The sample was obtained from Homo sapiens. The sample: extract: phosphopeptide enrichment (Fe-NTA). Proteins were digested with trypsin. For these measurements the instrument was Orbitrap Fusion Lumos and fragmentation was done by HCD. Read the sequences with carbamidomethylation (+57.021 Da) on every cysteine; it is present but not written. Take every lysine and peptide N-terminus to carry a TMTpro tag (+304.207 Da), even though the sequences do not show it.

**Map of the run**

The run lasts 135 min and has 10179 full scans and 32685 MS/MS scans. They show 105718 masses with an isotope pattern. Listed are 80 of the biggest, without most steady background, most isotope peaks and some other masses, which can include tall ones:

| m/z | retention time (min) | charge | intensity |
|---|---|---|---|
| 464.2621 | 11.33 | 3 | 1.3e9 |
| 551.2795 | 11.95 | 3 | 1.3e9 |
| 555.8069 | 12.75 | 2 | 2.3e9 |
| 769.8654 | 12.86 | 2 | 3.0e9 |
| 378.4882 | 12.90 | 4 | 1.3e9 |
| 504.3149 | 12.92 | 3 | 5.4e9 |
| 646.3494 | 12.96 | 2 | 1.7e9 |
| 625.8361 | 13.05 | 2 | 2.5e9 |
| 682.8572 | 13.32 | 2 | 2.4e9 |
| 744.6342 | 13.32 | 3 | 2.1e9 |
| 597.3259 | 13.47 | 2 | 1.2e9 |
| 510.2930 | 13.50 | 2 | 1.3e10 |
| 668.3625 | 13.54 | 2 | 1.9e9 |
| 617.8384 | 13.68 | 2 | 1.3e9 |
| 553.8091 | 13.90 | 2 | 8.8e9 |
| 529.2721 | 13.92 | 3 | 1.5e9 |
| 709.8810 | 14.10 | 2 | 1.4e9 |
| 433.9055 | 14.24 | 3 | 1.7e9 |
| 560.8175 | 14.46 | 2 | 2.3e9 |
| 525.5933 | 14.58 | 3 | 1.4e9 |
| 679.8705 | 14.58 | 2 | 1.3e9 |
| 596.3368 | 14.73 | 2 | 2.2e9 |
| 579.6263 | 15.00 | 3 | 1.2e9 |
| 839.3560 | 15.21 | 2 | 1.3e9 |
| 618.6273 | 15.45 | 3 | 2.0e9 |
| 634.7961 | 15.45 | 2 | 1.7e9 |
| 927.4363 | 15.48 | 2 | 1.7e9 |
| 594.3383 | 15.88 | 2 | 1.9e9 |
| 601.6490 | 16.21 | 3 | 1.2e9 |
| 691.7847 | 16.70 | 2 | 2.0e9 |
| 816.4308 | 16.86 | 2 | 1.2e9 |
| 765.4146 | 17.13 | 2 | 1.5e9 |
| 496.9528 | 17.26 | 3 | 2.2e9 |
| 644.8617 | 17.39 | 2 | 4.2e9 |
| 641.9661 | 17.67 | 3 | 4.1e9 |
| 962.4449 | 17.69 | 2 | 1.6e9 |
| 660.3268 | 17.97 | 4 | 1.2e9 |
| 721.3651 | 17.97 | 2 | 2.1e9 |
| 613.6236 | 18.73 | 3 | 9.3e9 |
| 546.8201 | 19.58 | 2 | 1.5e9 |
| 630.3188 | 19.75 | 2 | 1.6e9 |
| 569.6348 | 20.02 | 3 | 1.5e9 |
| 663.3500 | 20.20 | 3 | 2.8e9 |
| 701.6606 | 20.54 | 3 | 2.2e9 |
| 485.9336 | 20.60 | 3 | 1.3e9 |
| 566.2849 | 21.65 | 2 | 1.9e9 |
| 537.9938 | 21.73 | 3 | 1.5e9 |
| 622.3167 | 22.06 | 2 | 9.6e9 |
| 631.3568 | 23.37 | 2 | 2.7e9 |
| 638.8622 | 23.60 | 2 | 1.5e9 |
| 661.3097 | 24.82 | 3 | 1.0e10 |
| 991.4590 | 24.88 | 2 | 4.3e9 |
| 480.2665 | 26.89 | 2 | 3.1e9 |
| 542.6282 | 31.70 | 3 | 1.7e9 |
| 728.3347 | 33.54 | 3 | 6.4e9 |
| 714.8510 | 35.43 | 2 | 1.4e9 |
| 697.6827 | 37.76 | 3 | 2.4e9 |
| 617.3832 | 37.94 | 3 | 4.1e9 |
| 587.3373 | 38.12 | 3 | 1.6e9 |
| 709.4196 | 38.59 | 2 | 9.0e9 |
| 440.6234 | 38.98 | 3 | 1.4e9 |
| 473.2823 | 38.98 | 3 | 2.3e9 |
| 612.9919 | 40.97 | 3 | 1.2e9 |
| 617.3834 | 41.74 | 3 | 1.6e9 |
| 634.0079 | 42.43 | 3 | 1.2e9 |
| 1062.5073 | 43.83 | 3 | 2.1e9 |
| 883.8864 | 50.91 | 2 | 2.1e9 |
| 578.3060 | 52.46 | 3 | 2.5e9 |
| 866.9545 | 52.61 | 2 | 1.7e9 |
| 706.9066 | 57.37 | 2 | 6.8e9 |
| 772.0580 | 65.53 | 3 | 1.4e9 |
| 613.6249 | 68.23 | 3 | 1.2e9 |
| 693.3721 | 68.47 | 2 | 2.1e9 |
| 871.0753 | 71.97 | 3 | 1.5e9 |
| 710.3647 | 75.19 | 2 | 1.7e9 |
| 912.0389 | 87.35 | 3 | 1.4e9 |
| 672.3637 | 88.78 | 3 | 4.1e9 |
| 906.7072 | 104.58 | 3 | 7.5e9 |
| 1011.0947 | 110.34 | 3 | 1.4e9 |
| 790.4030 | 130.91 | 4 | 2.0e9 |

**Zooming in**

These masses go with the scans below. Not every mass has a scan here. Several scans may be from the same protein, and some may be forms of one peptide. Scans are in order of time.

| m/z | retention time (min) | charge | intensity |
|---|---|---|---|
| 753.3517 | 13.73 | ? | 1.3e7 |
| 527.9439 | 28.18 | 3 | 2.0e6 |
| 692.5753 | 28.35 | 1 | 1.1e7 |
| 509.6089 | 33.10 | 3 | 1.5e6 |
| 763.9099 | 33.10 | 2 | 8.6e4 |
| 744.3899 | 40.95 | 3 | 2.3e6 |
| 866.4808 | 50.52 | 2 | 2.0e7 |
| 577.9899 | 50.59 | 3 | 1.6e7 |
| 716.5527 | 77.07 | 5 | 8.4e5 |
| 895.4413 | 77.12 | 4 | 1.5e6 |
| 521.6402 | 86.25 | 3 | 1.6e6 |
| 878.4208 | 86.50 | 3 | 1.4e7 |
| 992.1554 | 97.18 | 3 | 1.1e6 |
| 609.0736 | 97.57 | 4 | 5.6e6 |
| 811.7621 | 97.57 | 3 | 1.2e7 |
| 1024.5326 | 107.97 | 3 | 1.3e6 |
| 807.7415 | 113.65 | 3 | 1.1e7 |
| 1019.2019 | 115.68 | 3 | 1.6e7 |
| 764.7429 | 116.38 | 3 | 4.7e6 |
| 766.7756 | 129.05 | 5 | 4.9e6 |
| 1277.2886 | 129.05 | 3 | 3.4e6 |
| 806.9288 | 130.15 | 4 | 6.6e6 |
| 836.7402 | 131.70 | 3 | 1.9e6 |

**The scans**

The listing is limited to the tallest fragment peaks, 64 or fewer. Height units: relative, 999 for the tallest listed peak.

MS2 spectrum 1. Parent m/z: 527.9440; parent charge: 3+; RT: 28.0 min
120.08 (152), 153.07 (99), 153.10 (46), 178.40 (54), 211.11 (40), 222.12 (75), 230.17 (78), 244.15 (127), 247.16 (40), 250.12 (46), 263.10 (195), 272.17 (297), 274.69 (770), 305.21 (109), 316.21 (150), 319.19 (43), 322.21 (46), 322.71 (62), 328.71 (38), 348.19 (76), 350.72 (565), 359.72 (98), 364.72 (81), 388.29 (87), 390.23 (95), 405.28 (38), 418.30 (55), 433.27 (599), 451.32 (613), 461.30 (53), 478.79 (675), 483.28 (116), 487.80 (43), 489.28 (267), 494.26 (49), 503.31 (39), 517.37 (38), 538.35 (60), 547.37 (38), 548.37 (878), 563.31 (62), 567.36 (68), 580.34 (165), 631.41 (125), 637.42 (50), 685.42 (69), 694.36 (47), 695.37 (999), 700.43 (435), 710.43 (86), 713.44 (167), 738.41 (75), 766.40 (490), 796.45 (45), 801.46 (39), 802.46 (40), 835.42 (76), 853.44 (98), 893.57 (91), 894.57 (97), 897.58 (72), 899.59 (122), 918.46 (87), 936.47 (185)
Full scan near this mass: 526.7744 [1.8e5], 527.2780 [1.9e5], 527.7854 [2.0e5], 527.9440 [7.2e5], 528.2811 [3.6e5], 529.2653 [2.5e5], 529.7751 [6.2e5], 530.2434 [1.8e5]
Assigned peaks: y1 +K 451.32, y2 +P 548.37, y2(2+) 274.69, b1 +Q 433.27, b2 +F 580.34, b3 +D 695.37, b4 +A 766.40, b5 +S 853.44, y3-98 631.41, y3-98(2+) 316.21, y4-98(2+) 359.72, b2-17 563.31, b5-18 835.42, b6-98 936.47, a1 405.28, a4 738.41, internal FD 263.10, immonium F 120.08, whole tag 305.21
Rank 1: QFDAST(+79.97)PK
Probability correct: 99%
Protein: DNA excision repair protein ERCC-6-like (ERCC6L, Q2NKX8)

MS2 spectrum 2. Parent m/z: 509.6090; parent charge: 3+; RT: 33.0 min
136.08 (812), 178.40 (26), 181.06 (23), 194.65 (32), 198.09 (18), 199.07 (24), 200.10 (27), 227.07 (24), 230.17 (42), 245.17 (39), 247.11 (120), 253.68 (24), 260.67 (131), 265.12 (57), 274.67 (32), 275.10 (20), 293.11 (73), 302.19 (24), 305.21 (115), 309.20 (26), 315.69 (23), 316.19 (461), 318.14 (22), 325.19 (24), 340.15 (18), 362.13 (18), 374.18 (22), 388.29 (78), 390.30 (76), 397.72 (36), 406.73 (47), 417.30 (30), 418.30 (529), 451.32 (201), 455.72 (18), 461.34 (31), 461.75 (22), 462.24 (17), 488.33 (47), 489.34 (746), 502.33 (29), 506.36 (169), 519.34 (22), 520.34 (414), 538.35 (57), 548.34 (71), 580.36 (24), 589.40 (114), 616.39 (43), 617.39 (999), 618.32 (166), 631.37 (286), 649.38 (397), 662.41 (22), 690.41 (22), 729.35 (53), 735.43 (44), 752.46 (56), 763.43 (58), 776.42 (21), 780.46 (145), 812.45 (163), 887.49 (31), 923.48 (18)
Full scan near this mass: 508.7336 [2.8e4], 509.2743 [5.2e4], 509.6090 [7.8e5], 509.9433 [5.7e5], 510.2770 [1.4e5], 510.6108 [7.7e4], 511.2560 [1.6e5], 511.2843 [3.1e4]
Assigned peaks: y1 +K 451.32, y2 +S(+79.97) 618.32, y3(2+) +E 374.18, y4(2+) +Y 455.72, b1 +L 418.30, b2 +A 489.34, b3 +Q 617.39, b4 +Y 780.46, y2-98 520.34, y2-98(2+) 260.67, y3-98 649.38, y3-18 729.35, y3-98(2+) 325.19, y4-98 812.45, y4-98(2+) 406.73, b4-17 763.43, a1 390.30, a2 461.34, a3 589.40, a4 752.46, internal AQ 200.10, internal YE-28 265.12, internal YE-18 275.10, internal YE 293.11, immonium Y 136.08, whole tag 305.21
Rank 1: LAQYES(+79.97)K
Probability correct: 99%
Protein: Elongation factor 1-beta (EEF1B2, P24534)

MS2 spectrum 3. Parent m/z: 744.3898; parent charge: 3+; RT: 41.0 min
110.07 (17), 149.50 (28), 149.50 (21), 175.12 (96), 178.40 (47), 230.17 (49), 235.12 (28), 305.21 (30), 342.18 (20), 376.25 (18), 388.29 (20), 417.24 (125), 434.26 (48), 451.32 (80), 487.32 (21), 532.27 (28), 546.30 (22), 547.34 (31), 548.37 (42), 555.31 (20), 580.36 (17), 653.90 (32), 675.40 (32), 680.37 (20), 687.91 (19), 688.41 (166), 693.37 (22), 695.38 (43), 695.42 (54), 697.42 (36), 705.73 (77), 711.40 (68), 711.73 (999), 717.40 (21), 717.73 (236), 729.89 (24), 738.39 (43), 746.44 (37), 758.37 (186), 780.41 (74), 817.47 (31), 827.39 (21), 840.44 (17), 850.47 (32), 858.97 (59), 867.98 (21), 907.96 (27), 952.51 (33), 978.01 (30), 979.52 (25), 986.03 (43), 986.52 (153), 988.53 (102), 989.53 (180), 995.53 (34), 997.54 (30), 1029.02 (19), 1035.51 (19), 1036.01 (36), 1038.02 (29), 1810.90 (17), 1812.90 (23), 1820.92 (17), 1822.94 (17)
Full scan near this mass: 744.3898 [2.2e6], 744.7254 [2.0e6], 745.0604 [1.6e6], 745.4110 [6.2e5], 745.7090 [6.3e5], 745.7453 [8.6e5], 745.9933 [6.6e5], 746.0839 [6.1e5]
Assigned peaks: y1 +R 175.12, y3 +LE 417.24, y4 +D 532.27, y6 +PE 758.37, b1 +E 434.26, b2 +L 547.34, b3 +Q 675.40, b4 +A 746.44, b5 +A 817.47, b7(2+) +GK 653.90, b11(2+) 907.96, b13(2+) +LE 1029.02, y7-98 827.39, y11-98(2+) 729.89, b8-98(2+) 688.41, b11-98(2+) 858.97, precursor-98(3+) 711.73, precursor-18(3+) 738.39, whole tag 305.21
Rank 1: ELQAAGKS(+79.97)PEDLER
Probability correct: 99%
Protein: Glucose-6-phosphate isomerase (GPI, P06744)

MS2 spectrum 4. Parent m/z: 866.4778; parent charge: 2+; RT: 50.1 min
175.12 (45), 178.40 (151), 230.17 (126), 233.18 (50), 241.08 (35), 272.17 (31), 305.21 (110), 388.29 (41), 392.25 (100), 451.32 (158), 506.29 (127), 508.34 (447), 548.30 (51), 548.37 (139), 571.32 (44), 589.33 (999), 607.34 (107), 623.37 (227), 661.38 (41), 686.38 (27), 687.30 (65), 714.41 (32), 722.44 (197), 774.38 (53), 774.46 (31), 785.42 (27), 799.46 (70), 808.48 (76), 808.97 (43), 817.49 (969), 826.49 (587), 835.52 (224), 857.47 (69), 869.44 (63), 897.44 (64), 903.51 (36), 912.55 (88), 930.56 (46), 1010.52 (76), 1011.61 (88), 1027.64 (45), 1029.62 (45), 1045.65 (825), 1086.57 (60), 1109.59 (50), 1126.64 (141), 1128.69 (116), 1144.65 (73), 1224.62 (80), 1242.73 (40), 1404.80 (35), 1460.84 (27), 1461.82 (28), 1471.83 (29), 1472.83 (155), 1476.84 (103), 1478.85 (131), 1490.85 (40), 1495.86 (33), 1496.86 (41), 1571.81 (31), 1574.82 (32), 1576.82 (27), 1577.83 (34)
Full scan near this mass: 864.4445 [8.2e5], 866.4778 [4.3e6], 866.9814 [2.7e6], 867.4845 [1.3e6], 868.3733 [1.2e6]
Assigned peaks: y1 +K 451.32, y2 +G 508.34, y3 +D 623.37, y4 +V 722.44, y5 +L 835.52, y7 +PI 1045.65, b1 +S 392.25, b2 +N 506.29, b3 +T(+79.97) 687.30, b5 +PI 897.44, b6 +L 1010.52, b7 +V 1109.59, b8 +D 1224.62, y7-18 1027.64, y8-98 1128.69, y9-98 1242.73, b3-98 589.33, b4-98 686.38, b5-98 799.46, b6-98 912.55, b7-98 1011.61, b8-98 1126.64, a5 869.44, precursor-98(2+) 817.49, precursor-18(2+) 857.47, whole tag 305.21
Rank 1: SNT(+79.97)PILVDGK
Probability correct: 99%
Protein: Glucose-6-phosphate isomerase (GPI, P06744)

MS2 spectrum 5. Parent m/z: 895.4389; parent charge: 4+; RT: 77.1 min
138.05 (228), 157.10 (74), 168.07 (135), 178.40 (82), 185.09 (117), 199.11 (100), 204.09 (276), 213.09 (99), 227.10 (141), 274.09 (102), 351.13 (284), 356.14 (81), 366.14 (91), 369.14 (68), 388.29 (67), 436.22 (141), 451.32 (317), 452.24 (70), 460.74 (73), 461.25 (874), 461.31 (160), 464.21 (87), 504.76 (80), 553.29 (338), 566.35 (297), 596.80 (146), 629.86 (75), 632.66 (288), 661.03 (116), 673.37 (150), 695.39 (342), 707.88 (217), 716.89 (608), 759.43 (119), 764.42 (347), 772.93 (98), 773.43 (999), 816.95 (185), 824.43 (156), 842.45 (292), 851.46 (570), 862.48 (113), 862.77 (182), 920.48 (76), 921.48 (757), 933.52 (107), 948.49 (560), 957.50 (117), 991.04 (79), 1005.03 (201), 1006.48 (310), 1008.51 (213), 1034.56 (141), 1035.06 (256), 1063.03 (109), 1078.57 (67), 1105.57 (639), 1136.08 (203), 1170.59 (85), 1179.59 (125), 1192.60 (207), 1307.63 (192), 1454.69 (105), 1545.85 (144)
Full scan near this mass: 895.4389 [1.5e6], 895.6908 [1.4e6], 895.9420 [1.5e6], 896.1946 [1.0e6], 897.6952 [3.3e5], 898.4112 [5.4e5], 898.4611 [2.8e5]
Assigned peaks: y1 +K 451.32, y2 +D 566.35, y3 +E 695.39, y4 +E 824.43, y5 +P 921.48, y5(2+) 461.25, y6 +S 1008.51, y6(2+) 504.76, y7 +P 1105.57, y7(2+) 553.29, y8 +S 1192.60, y8(2+) 596.80, y9 +D 1307.63, y10 +F 1454.69, b1 +R 461.31, b9(2+) 629.86, b10(2+) +S 673.37, b11(2+) +S 716.89, b12 +L 1545.85, b12(2+) 773.43, b13(2+) +S 816.95, b16(2+) +S(+79.97)PD 1006.48, b17(2+) +I 1063.03, y5-18(2+) 452.24, b11-18(2+) 707.88, b12-18(2+) 764.42, b14-98(2+) 851.46, b16-98(2+) 957.50, internal PS-28 157.10, internal PS 185.09, internal PE-28 199.11, internal PD 213.09, internal PE 227.10, internal PEE 356.14
Rank 1: RPPSQSLTSSSLSS(+79.97)PDIFDSPSPEEDK
Probability correct: 98%
Protein: SH3 domain-containing kinase-binding protein 1 (SH3KBP1, Q96B97)

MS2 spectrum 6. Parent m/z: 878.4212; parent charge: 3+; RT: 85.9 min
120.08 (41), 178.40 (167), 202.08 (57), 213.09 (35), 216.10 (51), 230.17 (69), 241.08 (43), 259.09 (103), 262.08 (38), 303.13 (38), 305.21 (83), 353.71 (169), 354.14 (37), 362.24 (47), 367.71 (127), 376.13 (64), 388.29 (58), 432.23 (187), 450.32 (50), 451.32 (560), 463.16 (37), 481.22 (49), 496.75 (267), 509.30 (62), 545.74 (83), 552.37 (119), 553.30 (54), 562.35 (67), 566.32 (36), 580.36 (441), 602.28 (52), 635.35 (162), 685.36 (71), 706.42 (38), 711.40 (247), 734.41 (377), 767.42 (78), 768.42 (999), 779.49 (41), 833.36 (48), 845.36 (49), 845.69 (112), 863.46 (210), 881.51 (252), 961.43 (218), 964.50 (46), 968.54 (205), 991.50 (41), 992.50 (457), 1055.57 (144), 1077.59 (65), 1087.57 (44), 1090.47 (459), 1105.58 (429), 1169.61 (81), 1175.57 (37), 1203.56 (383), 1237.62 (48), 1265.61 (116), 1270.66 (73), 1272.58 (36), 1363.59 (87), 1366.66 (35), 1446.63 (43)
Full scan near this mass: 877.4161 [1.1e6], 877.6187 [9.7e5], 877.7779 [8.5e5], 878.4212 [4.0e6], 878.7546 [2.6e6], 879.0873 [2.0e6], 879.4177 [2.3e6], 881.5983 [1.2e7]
Assigned peaks: y1 +K 451.32, y2 +E 580.36, y3 +M 711.40, y4 +G 768.42, y5 +L 881.51, y6 +S 968.54, y7 +S 1055.57, y8 +N 1169.61, y9 +T 1270.66, b1 +G 362.24, b2 +F 509.30, b3 +G 566.32, b6 +S(+79.97)VE 961.43, b7 +E 1090.47, b8 +L 1203.56, b9 +C 1363.59, y2-18 562.35, b4-98 635.35, b5-98 734.41, b6-98 863.46, b7-98 992.50, b8-98 1105.58, b9-98 1265.61, b10-98 1366.66, b10-18 1446.63, a8 1175.57, internal NS 202.08, internal TN 216.10, internal EE-18 241.08, internal EE 259.09, internal CT 262.08, internal TNS 303.13, internal CTN 376.13, internal CTNS 463.16, immonium F 120.08, whole tag 305.21
Rank 1: GFGS(+79.97)VEELCTNSSLGMEK
Probability correct: 99%
Protein: DNA excision repair protein ERCC-6-like (ERCC6L, Q2NKX8)

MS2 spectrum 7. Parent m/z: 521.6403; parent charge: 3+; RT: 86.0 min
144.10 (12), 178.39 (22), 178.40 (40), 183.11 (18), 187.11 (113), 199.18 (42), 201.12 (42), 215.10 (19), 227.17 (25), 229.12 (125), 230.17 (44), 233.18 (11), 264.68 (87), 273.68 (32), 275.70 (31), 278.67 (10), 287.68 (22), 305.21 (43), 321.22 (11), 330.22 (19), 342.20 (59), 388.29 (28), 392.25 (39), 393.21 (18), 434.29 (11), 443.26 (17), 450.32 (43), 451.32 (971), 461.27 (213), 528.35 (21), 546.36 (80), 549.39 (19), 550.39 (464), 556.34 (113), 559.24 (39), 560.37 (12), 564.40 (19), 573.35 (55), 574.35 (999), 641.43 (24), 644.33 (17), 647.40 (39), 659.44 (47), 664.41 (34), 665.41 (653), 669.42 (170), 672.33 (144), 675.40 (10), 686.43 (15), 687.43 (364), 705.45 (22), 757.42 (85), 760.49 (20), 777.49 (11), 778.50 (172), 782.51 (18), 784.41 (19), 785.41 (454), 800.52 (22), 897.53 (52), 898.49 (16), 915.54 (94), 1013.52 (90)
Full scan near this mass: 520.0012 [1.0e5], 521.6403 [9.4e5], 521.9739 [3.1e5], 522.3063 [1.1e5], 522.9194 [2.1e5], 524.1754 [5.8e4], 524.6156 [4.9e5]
Assigned peaks: y1 +K 451.32, y2 +V 550.39, y2(2+) 275.70, y3 +D 665.41, y4 +L 778.50, b1 +S 392.25, b2 +S(+79.97) 559.24, b3 +I 672.33, b4 +L 785.41, b5 +L 898.49, b6 +D 1013.52, y1-17 434.29, y3-18 647.40, y4-18 760.49, b2-98 461.27, b3-98 574.35, b4-98 687.43, b5-98 800.52, b6-98 915.54, a3 644.33, a4 757.42, internal DV-28 187.11, internal IL-28 199.18, internal LD-28 201.12, internal DV 215.10, internal IL 227.17, internal LD 229.12, internal LLD 342.20, whole tag 305.21
Rank 1: SS(+79.97)ILLDVK
Probability correct: 98%
Protein: Elongation factor 1-beta (EEF1B2, P24534) (or a close relative)

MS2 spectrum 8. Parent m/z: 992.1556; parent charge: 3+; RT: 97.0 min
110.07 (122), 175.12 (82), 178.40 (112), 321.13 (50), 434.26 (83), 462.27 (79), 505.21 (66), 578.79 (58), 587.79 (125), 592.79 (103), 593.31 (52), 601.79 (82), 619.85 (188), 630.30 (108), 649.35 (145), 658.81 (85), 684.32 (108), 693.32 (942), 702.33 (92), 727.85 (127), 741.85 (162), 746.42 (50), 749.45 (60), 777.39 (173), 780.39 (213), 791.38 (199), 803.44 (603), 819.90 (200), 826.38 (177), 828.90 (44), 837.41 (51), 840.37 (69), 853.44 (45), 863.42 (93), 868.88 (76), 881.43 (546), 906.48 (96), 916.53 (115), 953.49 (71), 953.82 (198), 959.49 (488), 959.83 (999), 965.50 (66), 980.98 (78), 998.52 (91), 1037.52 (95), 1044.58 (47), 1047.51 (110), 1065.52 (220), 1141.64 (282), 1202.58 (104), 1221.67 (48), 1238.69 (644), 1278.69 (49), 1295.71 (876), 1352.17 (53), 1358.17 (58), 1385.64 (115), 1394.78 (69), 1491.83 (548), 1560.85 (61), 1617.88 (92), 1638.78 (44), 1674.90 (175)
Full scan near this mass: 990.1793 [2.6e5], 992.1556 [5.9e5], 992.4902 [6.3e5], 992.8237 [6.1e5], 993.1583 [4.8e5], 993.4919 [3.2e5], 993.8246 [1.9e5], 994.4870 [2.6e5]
Assigned peaks: y1 +R 175.12, y4 +SSL 462.27, y5 +M 593.31, y7 +PI 803.44, y8 +L 916.53, y9 +Q 1044.58, y10 +P 1141.64, y11 +P 1238.69, y11(2+) 619.85, y12 +G 1295.71, y13 +V 1394.78, y14 +P 1491.83, y14(2+) 746.42, y20(2+) 1047.51, b1 +E 434.26, b3 +SQ 649.35, b4 +M 780.39, b5 +T 881.43, b7 +PS 1065.52, b8 +H 1202.58, b8(2+) 601.79, b9(2+) +G 630.30, b10(2+) +G 658.81, b13(2+) +S(+79.97)PV 840.37, b14(2+) +G 868.88, y11-17 1221.67, y12-17 1278.69, y15-98 1560.85, y16-98 1617.88, y17-98 1674.90, y18-98(2+) 906.48, y20-98(2+) 998.52, b5-18 863.42, b8-18(2+) 592.79, b11-98 1385.64, b11-98(2+) 693.32, b12-98(2+) 741.85, b13-98(2+) 791.38, b14-98 1638.78, b14-98(2+) 819.90, b17-98(2+) 980.98, b18-98(2+) 1037.52, a5 853.44, precursor-98(3+) 959.49, immonium H 110.07, precursor-98(3+)+i 959.83
Rank 1: ESQMTPSHGGS(+79.97)PVGPPQLPIMSSLR
Probability correct: 99%
Protein: Peregrin (BRPF1, P55201)

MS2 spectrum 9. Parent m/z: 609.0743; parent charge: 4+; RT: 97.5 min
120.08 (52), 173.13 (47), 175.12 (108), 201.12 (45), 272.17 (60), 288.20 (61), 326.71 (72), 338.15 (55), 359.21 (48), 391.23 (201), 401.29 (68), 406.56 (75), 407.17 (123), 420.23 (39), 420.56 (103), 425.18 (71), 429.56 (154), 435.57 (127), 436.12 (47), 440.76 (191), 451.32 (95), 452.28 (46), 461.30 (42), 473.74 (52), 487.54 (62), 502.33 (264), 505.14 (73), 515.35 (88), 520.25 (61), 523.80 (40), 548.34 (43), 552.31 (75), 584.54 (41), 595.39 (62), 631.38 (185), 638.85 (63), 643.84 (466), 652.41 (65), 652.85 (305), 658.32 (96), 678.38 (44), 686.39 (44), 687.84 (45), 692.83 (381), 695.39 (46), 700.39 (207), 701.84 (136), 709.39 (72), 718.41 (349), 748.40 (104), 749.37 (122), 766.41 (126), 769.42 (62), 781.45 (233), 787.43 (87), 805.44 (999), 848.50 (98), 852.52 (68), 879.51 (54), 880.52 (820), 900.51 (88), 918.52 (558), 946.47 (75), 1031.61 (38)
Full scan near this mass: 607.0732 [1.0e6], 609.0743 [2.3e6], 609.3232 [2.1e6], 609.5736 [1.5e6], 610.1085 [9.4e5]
Assigned peaks: y1 +R 175.12, y2 +L 288.20, y3 +I 401.29, y4 +T 502.33, y5 +E 631.38, y6 +S 718.41, y7 +S 805.44, y8 +L 918.52, y9 +L 1031.61, b2 +PL 515.35, b3 +H 652.41, b3(2+) 326.71, b4 +E 781.45, b4(2+) 391.23, b5 +V 880.52, b5(2+) 440.76, b9(2+) 658.32, b10(2+) +S 701.84, y7-18 787.43, y8-18 900.51, b7-98(2+) 523.80, b8-98(2+) 552.31, b10-98(2+) 652.85, b10-18(2+) 692.83, b11-98(2+) 709.39, b11-18(2+) 749.37, a5 852.52, internal SL-28 173.13, internal SL 201.12, internal PS(+79.97)GN 436.12
Rank 1: PLHEVPS(+79.97)GNSLLSSETILR
Probability correct: 99%
Protein: SH3 domain-containing kinase-binding protein 1 (SH3KBP1, Q96B97)

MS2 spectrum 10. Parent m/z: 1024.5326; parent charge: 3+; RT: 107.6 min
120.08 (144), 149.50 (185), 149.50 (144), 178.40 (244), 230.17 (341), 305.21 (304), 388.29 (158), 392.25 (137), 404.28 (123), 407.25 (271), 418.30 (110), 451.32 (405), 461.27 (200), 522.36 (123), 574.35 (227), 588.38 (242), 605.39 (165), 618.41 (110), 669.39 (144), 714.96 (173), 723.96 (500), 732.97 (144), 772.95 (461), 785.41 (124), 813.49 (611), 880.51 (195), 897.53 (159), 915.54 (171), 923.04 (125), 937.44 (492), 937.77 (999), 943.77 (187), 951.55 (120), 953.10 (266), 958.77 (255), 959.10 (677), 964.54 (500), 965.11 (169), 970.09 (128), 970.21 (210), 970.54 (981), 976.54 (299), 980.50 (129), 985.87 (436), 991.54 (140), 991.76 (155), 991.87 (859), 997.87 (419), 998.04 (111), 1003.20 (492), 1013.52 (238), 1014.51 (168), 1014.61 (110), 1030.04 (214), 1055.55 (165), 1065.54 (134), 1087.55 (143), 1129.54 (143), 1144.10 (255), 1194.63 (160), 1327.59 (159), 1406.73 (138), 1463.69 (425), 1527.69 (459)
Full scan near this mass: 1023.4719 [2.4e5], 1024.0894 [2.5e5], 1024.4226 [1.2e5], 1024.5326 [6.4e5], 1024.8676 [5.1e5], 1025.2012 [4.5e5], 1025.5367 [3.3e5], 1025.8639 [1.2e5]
Against scan 7, the neutral mass is about 1508.68 Da heavier. The peaks in common include that scan's b1, b4, b6 and y1. Shifted by that mass, divided by the ion's charge: that scan's y2(2+) to 1030.04 (y12(2+) here).
Assigned peaks: y1 +K 451.32, y2 +A 522.36, y3 +M(+15.99) 669.39, y6 +ETD 1014.51, y7 +D 1129.54, y10 +PWD 1527.69, y11(2+) +K 980.50, y12(2+) +V 1030.04, y13(2+) +D 1087.55, y14(2+) +L 1144.10, b1 +S 392.25, b4 +S(+79.97)IL 785.41, b6 +LD 1013.52, b8(2+) +VK 772.95, y3-64 605.39, y7-64 1065.54, y10-64 1463.69, y12-64(2+) 998.04, y13-64(2+) 1055.55, b2-98 461.27, b3-98 574.35, b6-98 915.54, b7-98 1014.61, b8-98(2+) 723.96, b11-98(2+) 923.04, precursor-98(3+) 991.87, precursor-64(3+) 1003.20, whole tag 305.21
Rank 1: SS(+79.97)ILLDVKPWDDETDM(+15.99)AK
Probability correct: 95%
Protein: Elongation factor 1-beta (EEF1B2, P24534)

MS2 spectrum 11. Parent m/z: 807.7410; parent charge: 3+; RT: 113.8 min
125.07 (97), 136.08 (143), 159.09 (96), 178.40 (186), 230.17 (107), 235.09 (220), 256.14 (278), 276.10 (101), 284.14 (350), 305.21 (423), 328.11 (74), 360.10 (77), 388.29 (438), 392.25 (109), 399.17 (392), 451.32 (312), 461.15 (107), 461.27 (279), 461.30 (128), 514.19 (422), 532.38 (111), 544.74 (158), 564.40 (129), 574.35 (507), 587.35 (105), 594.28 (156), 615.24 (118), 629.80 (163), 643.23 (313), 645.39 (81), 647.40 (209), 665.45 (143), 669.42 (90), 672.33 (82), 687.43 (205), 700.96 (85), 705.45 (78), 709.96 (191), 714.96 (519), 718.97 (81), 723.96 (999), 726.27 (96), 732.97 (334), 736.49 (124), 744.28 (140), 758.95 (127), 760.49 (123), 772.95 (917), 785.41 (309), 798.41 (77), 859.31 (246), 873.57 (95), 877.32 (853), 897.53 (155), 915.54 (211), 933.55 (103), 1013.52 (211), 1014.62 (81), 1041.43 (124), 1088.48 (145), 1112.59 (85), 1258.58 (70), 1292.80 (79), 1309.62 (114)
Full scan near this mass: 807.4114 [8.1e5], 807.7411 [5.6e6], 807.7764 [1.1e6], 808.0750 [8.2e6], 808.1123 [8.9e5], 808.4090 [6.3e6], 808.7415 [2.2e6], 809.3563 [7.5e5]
Relative to scan 7, this peptide measures about 858.30 Da heavier. The peaks in common include that scan's b1, b3, b4 and b6. Shifted by that mass: scan 7's y1 to 1309.62 (y8 here).
Assigned peaks: y2 +TD 235.09, y7 877.32, y8 +K 1309.62, b1 +S 392.25, b3 +S(+79.97)I 672.33, b4 +L 785.41, b6 +LD 1013.52, b7 +V 1112.59, b8(2+) +K 772.95, y4-18 461.15, y7-18 859.31, b2-98 461.27, b3-98 574.35, b4-98 687.43, b6-98 915.54, b7-98 1014.62, b8-98(2+) 723.96, internal PW-28 256.14, internal PW 284.14, internal DDE 360.10, internal PWD 399.17, internal PWDD 514.19, internal VK 532.38, internal PWDDE 643.23, internal DVK 647.40, internal PWDDET 744.28, internal LDVK 760.49, immonium W 159.09, whole tag 305.21
Rank 1: SS(+79.97)ILLDVKPWDDETD
Probability correct: 98%
Protein: Elongation factor 1-beta (EEF1B2, P24534) (or a close relative)

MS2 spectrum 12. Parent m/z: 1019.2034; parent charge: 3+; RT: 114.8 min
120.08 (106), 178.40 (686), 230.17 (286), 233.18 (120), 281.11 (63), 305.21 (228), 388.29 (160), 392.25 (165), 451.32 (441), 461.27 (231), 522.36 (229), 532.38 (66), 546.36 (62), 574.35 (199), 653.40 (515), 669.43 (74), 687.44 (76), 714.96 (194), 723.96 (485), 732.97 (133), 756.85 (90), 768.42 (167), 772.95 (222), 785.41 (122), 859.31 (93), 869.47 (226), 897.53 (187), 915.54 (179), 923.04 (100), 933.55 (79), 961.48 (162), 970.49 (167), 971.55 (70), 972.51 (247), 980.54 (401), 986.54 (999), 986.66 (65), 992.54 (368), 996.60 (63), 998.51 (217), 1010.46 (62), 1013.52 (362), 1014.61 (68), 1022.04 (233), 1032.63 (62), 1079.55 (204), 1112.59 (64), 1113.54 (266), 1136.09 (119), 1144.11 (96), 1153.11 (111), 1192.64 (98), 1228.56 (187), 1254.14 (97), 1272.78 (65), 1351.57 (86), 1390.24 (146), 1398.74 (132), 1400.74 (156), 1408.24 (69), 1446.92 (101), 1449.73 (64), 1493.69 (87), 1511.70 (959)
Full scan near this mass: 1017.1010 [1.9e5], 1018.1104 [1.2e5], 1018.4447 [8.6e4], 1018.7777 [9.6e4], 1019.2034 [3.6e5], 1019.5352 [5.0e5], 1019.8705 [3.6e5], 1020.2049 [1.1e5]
Against scan 10, this peptide measures about 15.99 Da lighter. Recurring here: that scan's b1, b4, b6, b8(2+), y1 and y2. Shifted by that mass, divided by the ion's charge: scan 10's y3 to 653.40, y6 to 998.51, y7 to 1113.54, y10 to 1511.70, y11(2+) to 972.51.
Assigned peaks: y1 +K 451.32, y2 +A 522.36, y3 +M 653.40, y4 +D 768.42, y5 +T 869.47, y6 +E 998.51, y7 +D 1113.54, y8 +D 1228.56, y10 +PW 1511.70, y11(2+) +K 972.51, y12(2+) +V 1022.04, y13(2+) +D 1079.55, y14(2+) +L 1136.09, y15(2+) +L 1192.64, b1 +S 392.25, b4 +S(+79.97)IL 785.41, b6 +LD 1013.52, b7 +V 1112.59, b8(2+) +K 772.95, y10-18 1493.69, b2-98 461.27, b3-98 574.35, b4-98 687.44, b6-98 915.54, b7-98 1014.61, b8-98 1446.92, b8-98(2+) 723.96, b11-98(2+) 923.04, b15-98(2+) 1153.11, precursor-98(3+) 986.54, internal VK 532.38, whole tag 305.21
Rank 1: SS(+79.97)ILLDVKPWDDETDMAK
Probability correct: 95%
Protein: Elongation factor 1-beta (EEF1B2, P24534)

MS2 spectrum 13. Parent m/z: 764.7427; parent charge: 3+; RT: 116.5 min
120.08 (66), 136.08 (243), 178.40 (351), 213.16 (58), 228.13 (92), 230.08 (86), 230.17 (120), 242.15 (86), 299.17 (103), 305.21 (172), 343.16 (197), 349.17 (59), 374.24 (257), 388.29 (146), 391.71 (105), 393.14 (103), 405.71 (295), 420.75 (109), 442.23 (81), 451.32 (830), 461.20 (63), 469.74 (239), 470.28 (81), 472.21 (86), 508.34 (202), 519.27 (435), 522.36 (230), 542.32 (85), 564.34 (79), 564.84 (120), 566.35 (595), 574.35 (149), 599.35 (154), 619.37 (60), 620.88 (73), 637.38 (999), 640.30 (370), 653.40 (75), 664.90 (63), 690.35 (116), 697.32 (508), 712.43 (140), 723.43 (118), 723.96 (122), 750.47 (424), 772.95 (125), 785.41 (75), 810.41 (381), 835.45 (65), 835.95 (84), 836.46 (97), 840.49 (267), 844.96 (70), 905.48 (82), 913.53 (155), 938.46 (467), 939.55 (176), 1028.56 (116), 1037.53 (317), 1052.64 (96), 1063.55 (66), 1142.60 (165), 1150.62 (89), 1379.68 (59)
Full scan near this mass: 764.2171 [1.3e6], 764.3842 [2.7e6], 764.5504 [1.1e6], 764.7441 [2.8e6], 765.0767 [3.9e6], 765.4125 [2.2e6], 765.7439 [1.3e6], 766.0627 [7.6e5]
Assigned peaks: y1 +K 451.32, y2 +D 566.35, y3 +A 637.38, y4 +L 750.47, y5 +Y 913.53, y6 +D 1028.56, y7 +N 1142.60, b1 +S(+79.97) 472.21, b3 +PA 640.30, b4 +G 697.32, b5 +L 810.41, b6 +Q 938.46, b7 +V 1037.53, b8 +L 1150.62, b10 +ND 1379.68, y3-18 619.37, b3-98 542.32, b4-98 599.35, b5-98 712.43, b6-98 840.49, b7-98 939.55, b8-98 1052.64, internal VL 213.16, internal QV 228.13, internal ND 230.08, internal LQ 242.15, internal GLQ 299.17, internal LND 343.16, internal NDY 393.14, internal VLND 442.23, immonium Y 136.08, whole tag 305.21
Rank 1: S(+79.97)PAGLQVLNDYLADK
Probability correct: 99%
Protein: Elongation factor 1-beta (EEF1B2, P24534)

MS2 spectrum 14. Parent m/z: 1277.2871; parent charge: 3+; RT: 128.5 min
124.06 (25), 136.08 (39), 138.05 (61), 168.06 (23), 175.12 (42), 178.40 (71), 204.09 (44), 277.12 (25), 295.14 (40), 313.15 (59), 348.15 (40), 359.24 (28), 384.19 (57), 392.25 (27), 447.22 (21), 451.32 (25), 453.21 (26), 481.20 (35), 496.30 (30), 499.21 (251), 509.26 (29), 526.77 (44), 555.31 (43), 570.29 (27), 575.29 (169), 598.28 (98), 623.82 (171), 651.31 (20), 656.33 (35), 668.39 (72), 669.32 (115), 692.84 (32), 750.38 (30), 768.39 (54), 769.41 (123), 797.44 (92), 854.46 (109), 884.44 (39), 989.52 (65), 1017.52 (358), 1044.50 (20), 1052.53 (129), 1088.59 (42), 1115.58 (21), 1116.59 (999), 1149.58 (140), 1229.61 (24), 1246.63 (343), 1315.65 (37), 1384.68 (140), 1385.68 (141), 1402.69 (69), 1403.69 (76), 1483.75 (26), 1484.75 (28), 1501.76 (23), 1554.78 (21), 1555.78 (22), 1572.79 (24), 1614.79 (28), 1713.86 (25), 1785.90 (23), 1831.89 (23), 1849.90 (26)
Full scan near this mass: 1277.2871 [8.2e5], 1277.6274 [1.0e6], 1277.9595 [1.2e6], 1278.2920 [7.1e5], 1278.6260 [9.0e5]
Assigned peaks: y1 +R 175.12, y3 +AL 359.24, y4 +H 496.30, y5 +C 656.33, y6 +L 769.41, y7 +D 884.44, y9 +PA 1052.53, y9(2+) 526.77, y10 +P 1149.58, y10(2+) 575.29, y11 +P 1246.63, y11(2+) 623.82, b1 +S 392.25, b2 +Y 555.31, b3 +I 668.39, b4 +E 797.44, b5 +G 854.46, b6 +Y 1017.52, b7 +V 1116.59, b12 1614.79, b13 +V 1713.86, y11-17 1229.61, y12-98 1315.65, y13-98 1402.69, y14-98 1501.76, y15-98 1572.79, a6 989.52, a7 1088.59, internal FE 277.12, internal PSQ-18 295.14, internal PSQ 313.15, internal FEA 348.15, internal PSQA 384.19, internal YVPS 447.22, internal PSQAD 499.21, internal PSQADV 598.28, immonium Y 136.08, y13-98+i 1403.69
Rank 1: SYIEGYVPSQADVAVFEAVSS(+79.97)PPPADLCHALR
Probability correct: 95%
Protein: Elongation factor 1-beta (EEF1B2, P24534)

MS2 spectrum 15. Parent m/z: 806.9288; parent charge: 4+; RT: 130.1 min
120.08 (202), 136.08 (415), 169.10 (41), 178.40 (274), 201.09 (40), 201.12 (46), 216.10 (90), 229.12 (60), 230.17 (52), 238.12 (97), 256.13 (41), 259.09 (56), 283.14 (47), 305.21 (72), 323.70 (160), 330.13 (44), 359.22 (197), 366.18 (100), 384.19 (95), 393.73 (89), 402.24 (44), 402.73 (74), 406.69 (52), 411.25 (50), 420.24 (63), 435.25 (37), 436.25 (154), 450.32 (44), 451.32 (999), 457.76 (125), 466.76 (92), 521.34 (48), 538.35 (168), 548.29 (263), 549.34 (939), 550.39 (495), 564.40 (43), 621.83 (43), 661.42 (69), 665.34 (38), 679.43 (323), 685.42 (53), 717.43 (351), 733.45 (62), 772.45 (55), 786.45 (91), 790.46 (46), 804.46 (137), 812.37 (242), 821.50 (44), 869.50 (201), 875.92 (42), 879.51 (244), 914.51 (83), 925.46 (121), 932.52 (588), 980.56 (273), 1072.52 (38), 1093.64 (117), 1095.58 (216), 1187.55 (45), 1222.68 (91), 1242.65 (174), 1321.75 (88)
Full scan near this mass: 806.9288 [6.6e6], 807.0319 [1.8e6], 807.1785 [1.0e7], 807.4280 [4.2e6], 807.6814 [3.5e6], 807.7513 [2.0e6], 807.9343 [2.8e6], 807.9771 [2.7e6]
Assigned peaks: y1 +K 451.32, y2 +V 550.39, y3 +E 679.43, y5 +AE 879.51, y6 +T 980.56, y7 +L 1093.64, y8 +E 1222.68, y9 +V 1321.75, b1 +M 436.25, b2 +I 549.34, b4 +PA 717.43, b5 +S 804.46, b6 +Q 932.52, b7 +Y 1095.58, b8 +F 1242.65, y3-18 661.42, y4-18 790.46, b5-18 786.45, b6-18 914.51, a2 521.34, internal PA 169.10, internal AE 201.09, internal VE-28 201.12, internal SQ 216.10, internal VE 229.12, internal PAS-18 238.12, internal PAS 256.13, internal EE 259.09, internal AEE 330.13, internal PASQ 384.19, immonium F 120.08, immonium Y 136.08, whole tag 305.21
Rank 1: MIPASQYFSTGETSVVELTAEEVK
Probability correct: 99%
Protein: Mitochondrial 10-formyltetrahydrofolate dehydrogenase (ALDH1L2, Q3SY69)

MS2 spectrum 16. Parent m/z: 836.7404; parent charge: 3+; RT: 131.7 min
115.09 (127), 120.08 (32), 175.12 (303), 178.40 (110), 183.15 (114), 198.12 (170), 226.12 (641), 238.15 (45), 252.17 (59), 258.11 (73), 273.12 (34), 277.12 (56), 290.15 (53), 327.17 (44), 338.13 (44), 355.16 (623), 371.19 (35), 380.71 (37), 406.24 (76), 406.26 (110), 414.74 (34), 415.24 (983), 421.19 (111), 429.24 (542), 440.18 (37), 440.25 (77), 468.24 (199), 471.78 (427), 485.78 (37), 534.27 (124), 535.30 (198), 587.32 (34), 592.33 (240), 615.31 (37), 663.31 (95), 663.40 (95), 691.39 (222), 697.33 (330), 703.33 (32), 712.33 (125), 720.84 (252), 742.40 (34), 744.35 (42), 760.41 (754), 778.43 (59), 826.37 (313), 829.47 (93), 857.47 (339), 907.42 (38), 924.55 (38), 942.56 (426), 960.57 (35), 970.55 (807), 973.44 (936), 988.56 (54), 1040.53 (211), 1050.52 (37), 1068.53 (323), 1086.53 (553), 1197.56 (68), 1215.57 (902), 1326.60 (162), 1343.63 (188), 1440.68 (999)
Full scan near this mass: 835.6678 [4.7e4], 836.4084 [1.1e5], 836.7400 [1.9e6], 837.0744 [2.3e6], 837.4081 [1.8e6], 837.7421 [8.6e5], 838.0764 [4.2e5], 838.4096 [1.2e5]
Assigned peaks: y1 +R 175.12, y2 +D 290.15, y3 +M 421.19, y4 +L 534.27, y5 +Y 697.33, y6 +E 826.37, y7 +F 973.44, y8 +I 1086.53, y9 +E 1215.57, y10 +Q 1343.63, y11 +P 1440.68, y11(2+) 720.84, b1 +T 406.26, b2 +E 535.30, b3 +G 592.33, b4 +V 691.39, b7 +S(+79.97)PI 1068.53, y2-17 273.12, y9-18 1197.56, y10-17 1326.60, y10-18(2+) 663.31, y11-17(2+) 712.33, b5-98 760.41, b6-98 857.47, b7-98 970.55, b7-18 1050.52, a4 663.40, a7 1040.53, internal PQ-28 198.12, internal PQ 226.12, internal QE 258.11, internal FE 277.12, internal PQE 355.16, internal QEI 371.19, internal FEY 440.18, internal IPQE 468.24, internal PQEIF 615.31, internal PQEIFE 744.35, immonium F 120.08
Rank 1: TEGVS(+79.97)PIPQEIFEYLMDR
Probability correct: 99%
Protein: Peregrin (BRPF1, P55201)

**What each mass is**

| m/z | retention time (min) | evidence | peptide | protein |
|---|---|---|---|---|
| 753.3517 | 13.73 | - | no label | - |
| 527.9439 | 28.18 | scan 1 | QFDAST(+79.97)PK | ERCC6L |
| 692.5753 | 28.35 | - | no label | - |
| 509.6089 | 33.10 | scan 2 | LAQYES(+79.97)K | EEF1B2 |
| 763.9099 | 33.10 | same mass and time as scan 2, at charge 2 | LAQYES(+79.97)K | EEF1B2 |
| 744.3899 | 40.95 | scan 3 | ELQAAGKS(+79.97)PEDLER | GPI |
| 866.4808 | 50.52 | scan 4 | SNT(+79.97)PILVDGK | GPI |
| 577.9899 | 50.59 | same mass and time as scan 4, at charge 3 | SNT(+79.97)PILVDGK | GPI |
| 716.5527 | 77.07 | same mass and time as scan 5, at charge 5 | RPPSQSLTSSSLSS(+79.97)PDIFDSPSPEEDK | SH3KBP1 |
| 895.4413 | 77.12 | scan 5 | RPPSQSLTSSSLSS(+79.97)PDIFDSPSPEEDK | SH3KBP1 |
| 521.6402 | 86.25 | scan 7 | SS(+79.97)ILLDVK | EEF1B2 (or a close relative) |
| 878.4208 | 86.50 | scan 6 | GFGS(+79.97)VEELCTNSSLGMEK | ERCC6L |
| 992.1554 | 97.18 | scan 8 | ESQMTPSHGGS(+79.97)PVGPPQLPIMSSLR | BRPF1 |
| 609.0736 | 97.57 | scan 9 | PLHEVPS(+79.97)GNSLLSSETILR | SH3KBP1 |
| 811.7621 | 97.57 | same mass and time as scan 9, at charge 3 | PLHEVPS(+79.97)GNSLLSSETILR | SH3KBP1 |
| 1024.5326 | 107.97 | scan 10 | SS(+79.97)ILLDVKPWDDETDM(+15.99)AK | EEF1B2 |
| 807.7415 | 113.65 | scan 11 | SS(+79.97)ILLDVKPWDDETD | EEF1B2 (or a close relative) |
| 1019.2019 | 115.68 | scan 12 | SS(+79.97)ILLDVKPWDDETDMAK | EEF1B2 |
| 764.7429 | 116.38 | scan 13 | S(+79.97)PAGLQVLNDYLADK | EEF1B2 |
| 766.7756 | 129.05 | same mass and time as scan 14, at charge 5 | SYIEGYVPSQADVAVFEAVSS(+79.97)PPPADLCHALR | EEF1B2 |
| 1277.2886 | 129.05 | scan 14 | SYIEGYVPSQADVAVFEAVSS(+79.97)PPPADLCHALR | EEF1B2 |
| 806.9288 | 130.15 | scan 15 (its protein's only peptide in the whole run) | MIPASQYFSTGETSVVELTAEEVK | ALDH1L2 (rests on one peptide) |
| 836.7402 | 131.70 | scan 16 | TEGVS(+79.97)PIPQEIFEYLMDR | BRPF1 |

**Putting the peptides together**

- Scans 1 and 6: 2 peptides of DNA excision repair protein ERCC-6-like (ERCC6L, Q2NKX8). These scans cover residues 817-834 and 1058-1065 of its 1250 residues.
- Scans 2, 7, 10, 11, 12, 13 and 14: 6 peptides of Elongation factor 1-beta (EEF1B2, P24534). These scans cover residues 8-54, 123-129 and 140-157 of its 225 residues. 2 of the peptides could also come from a close relative.
- Scans 3 and 4: 2 peptides of Glucose-6-phosphate isomerase (GPI, P06744). These scans cover residues 107-116 and 448-461 of its 558 residues.
- Scans 5 and 9: 2 peptides of SH3 domain-containing kinase-binding protein 1 (SH3KBP1, Q96B97). These scans cover residues 73-91 and 490-516 of its 665 residues.
- Scans 8 and 16: 2 peptides of Peregrin (BRPF1, P55201). These scans cover residues 234-251 and 916-940 of its 1214 residues.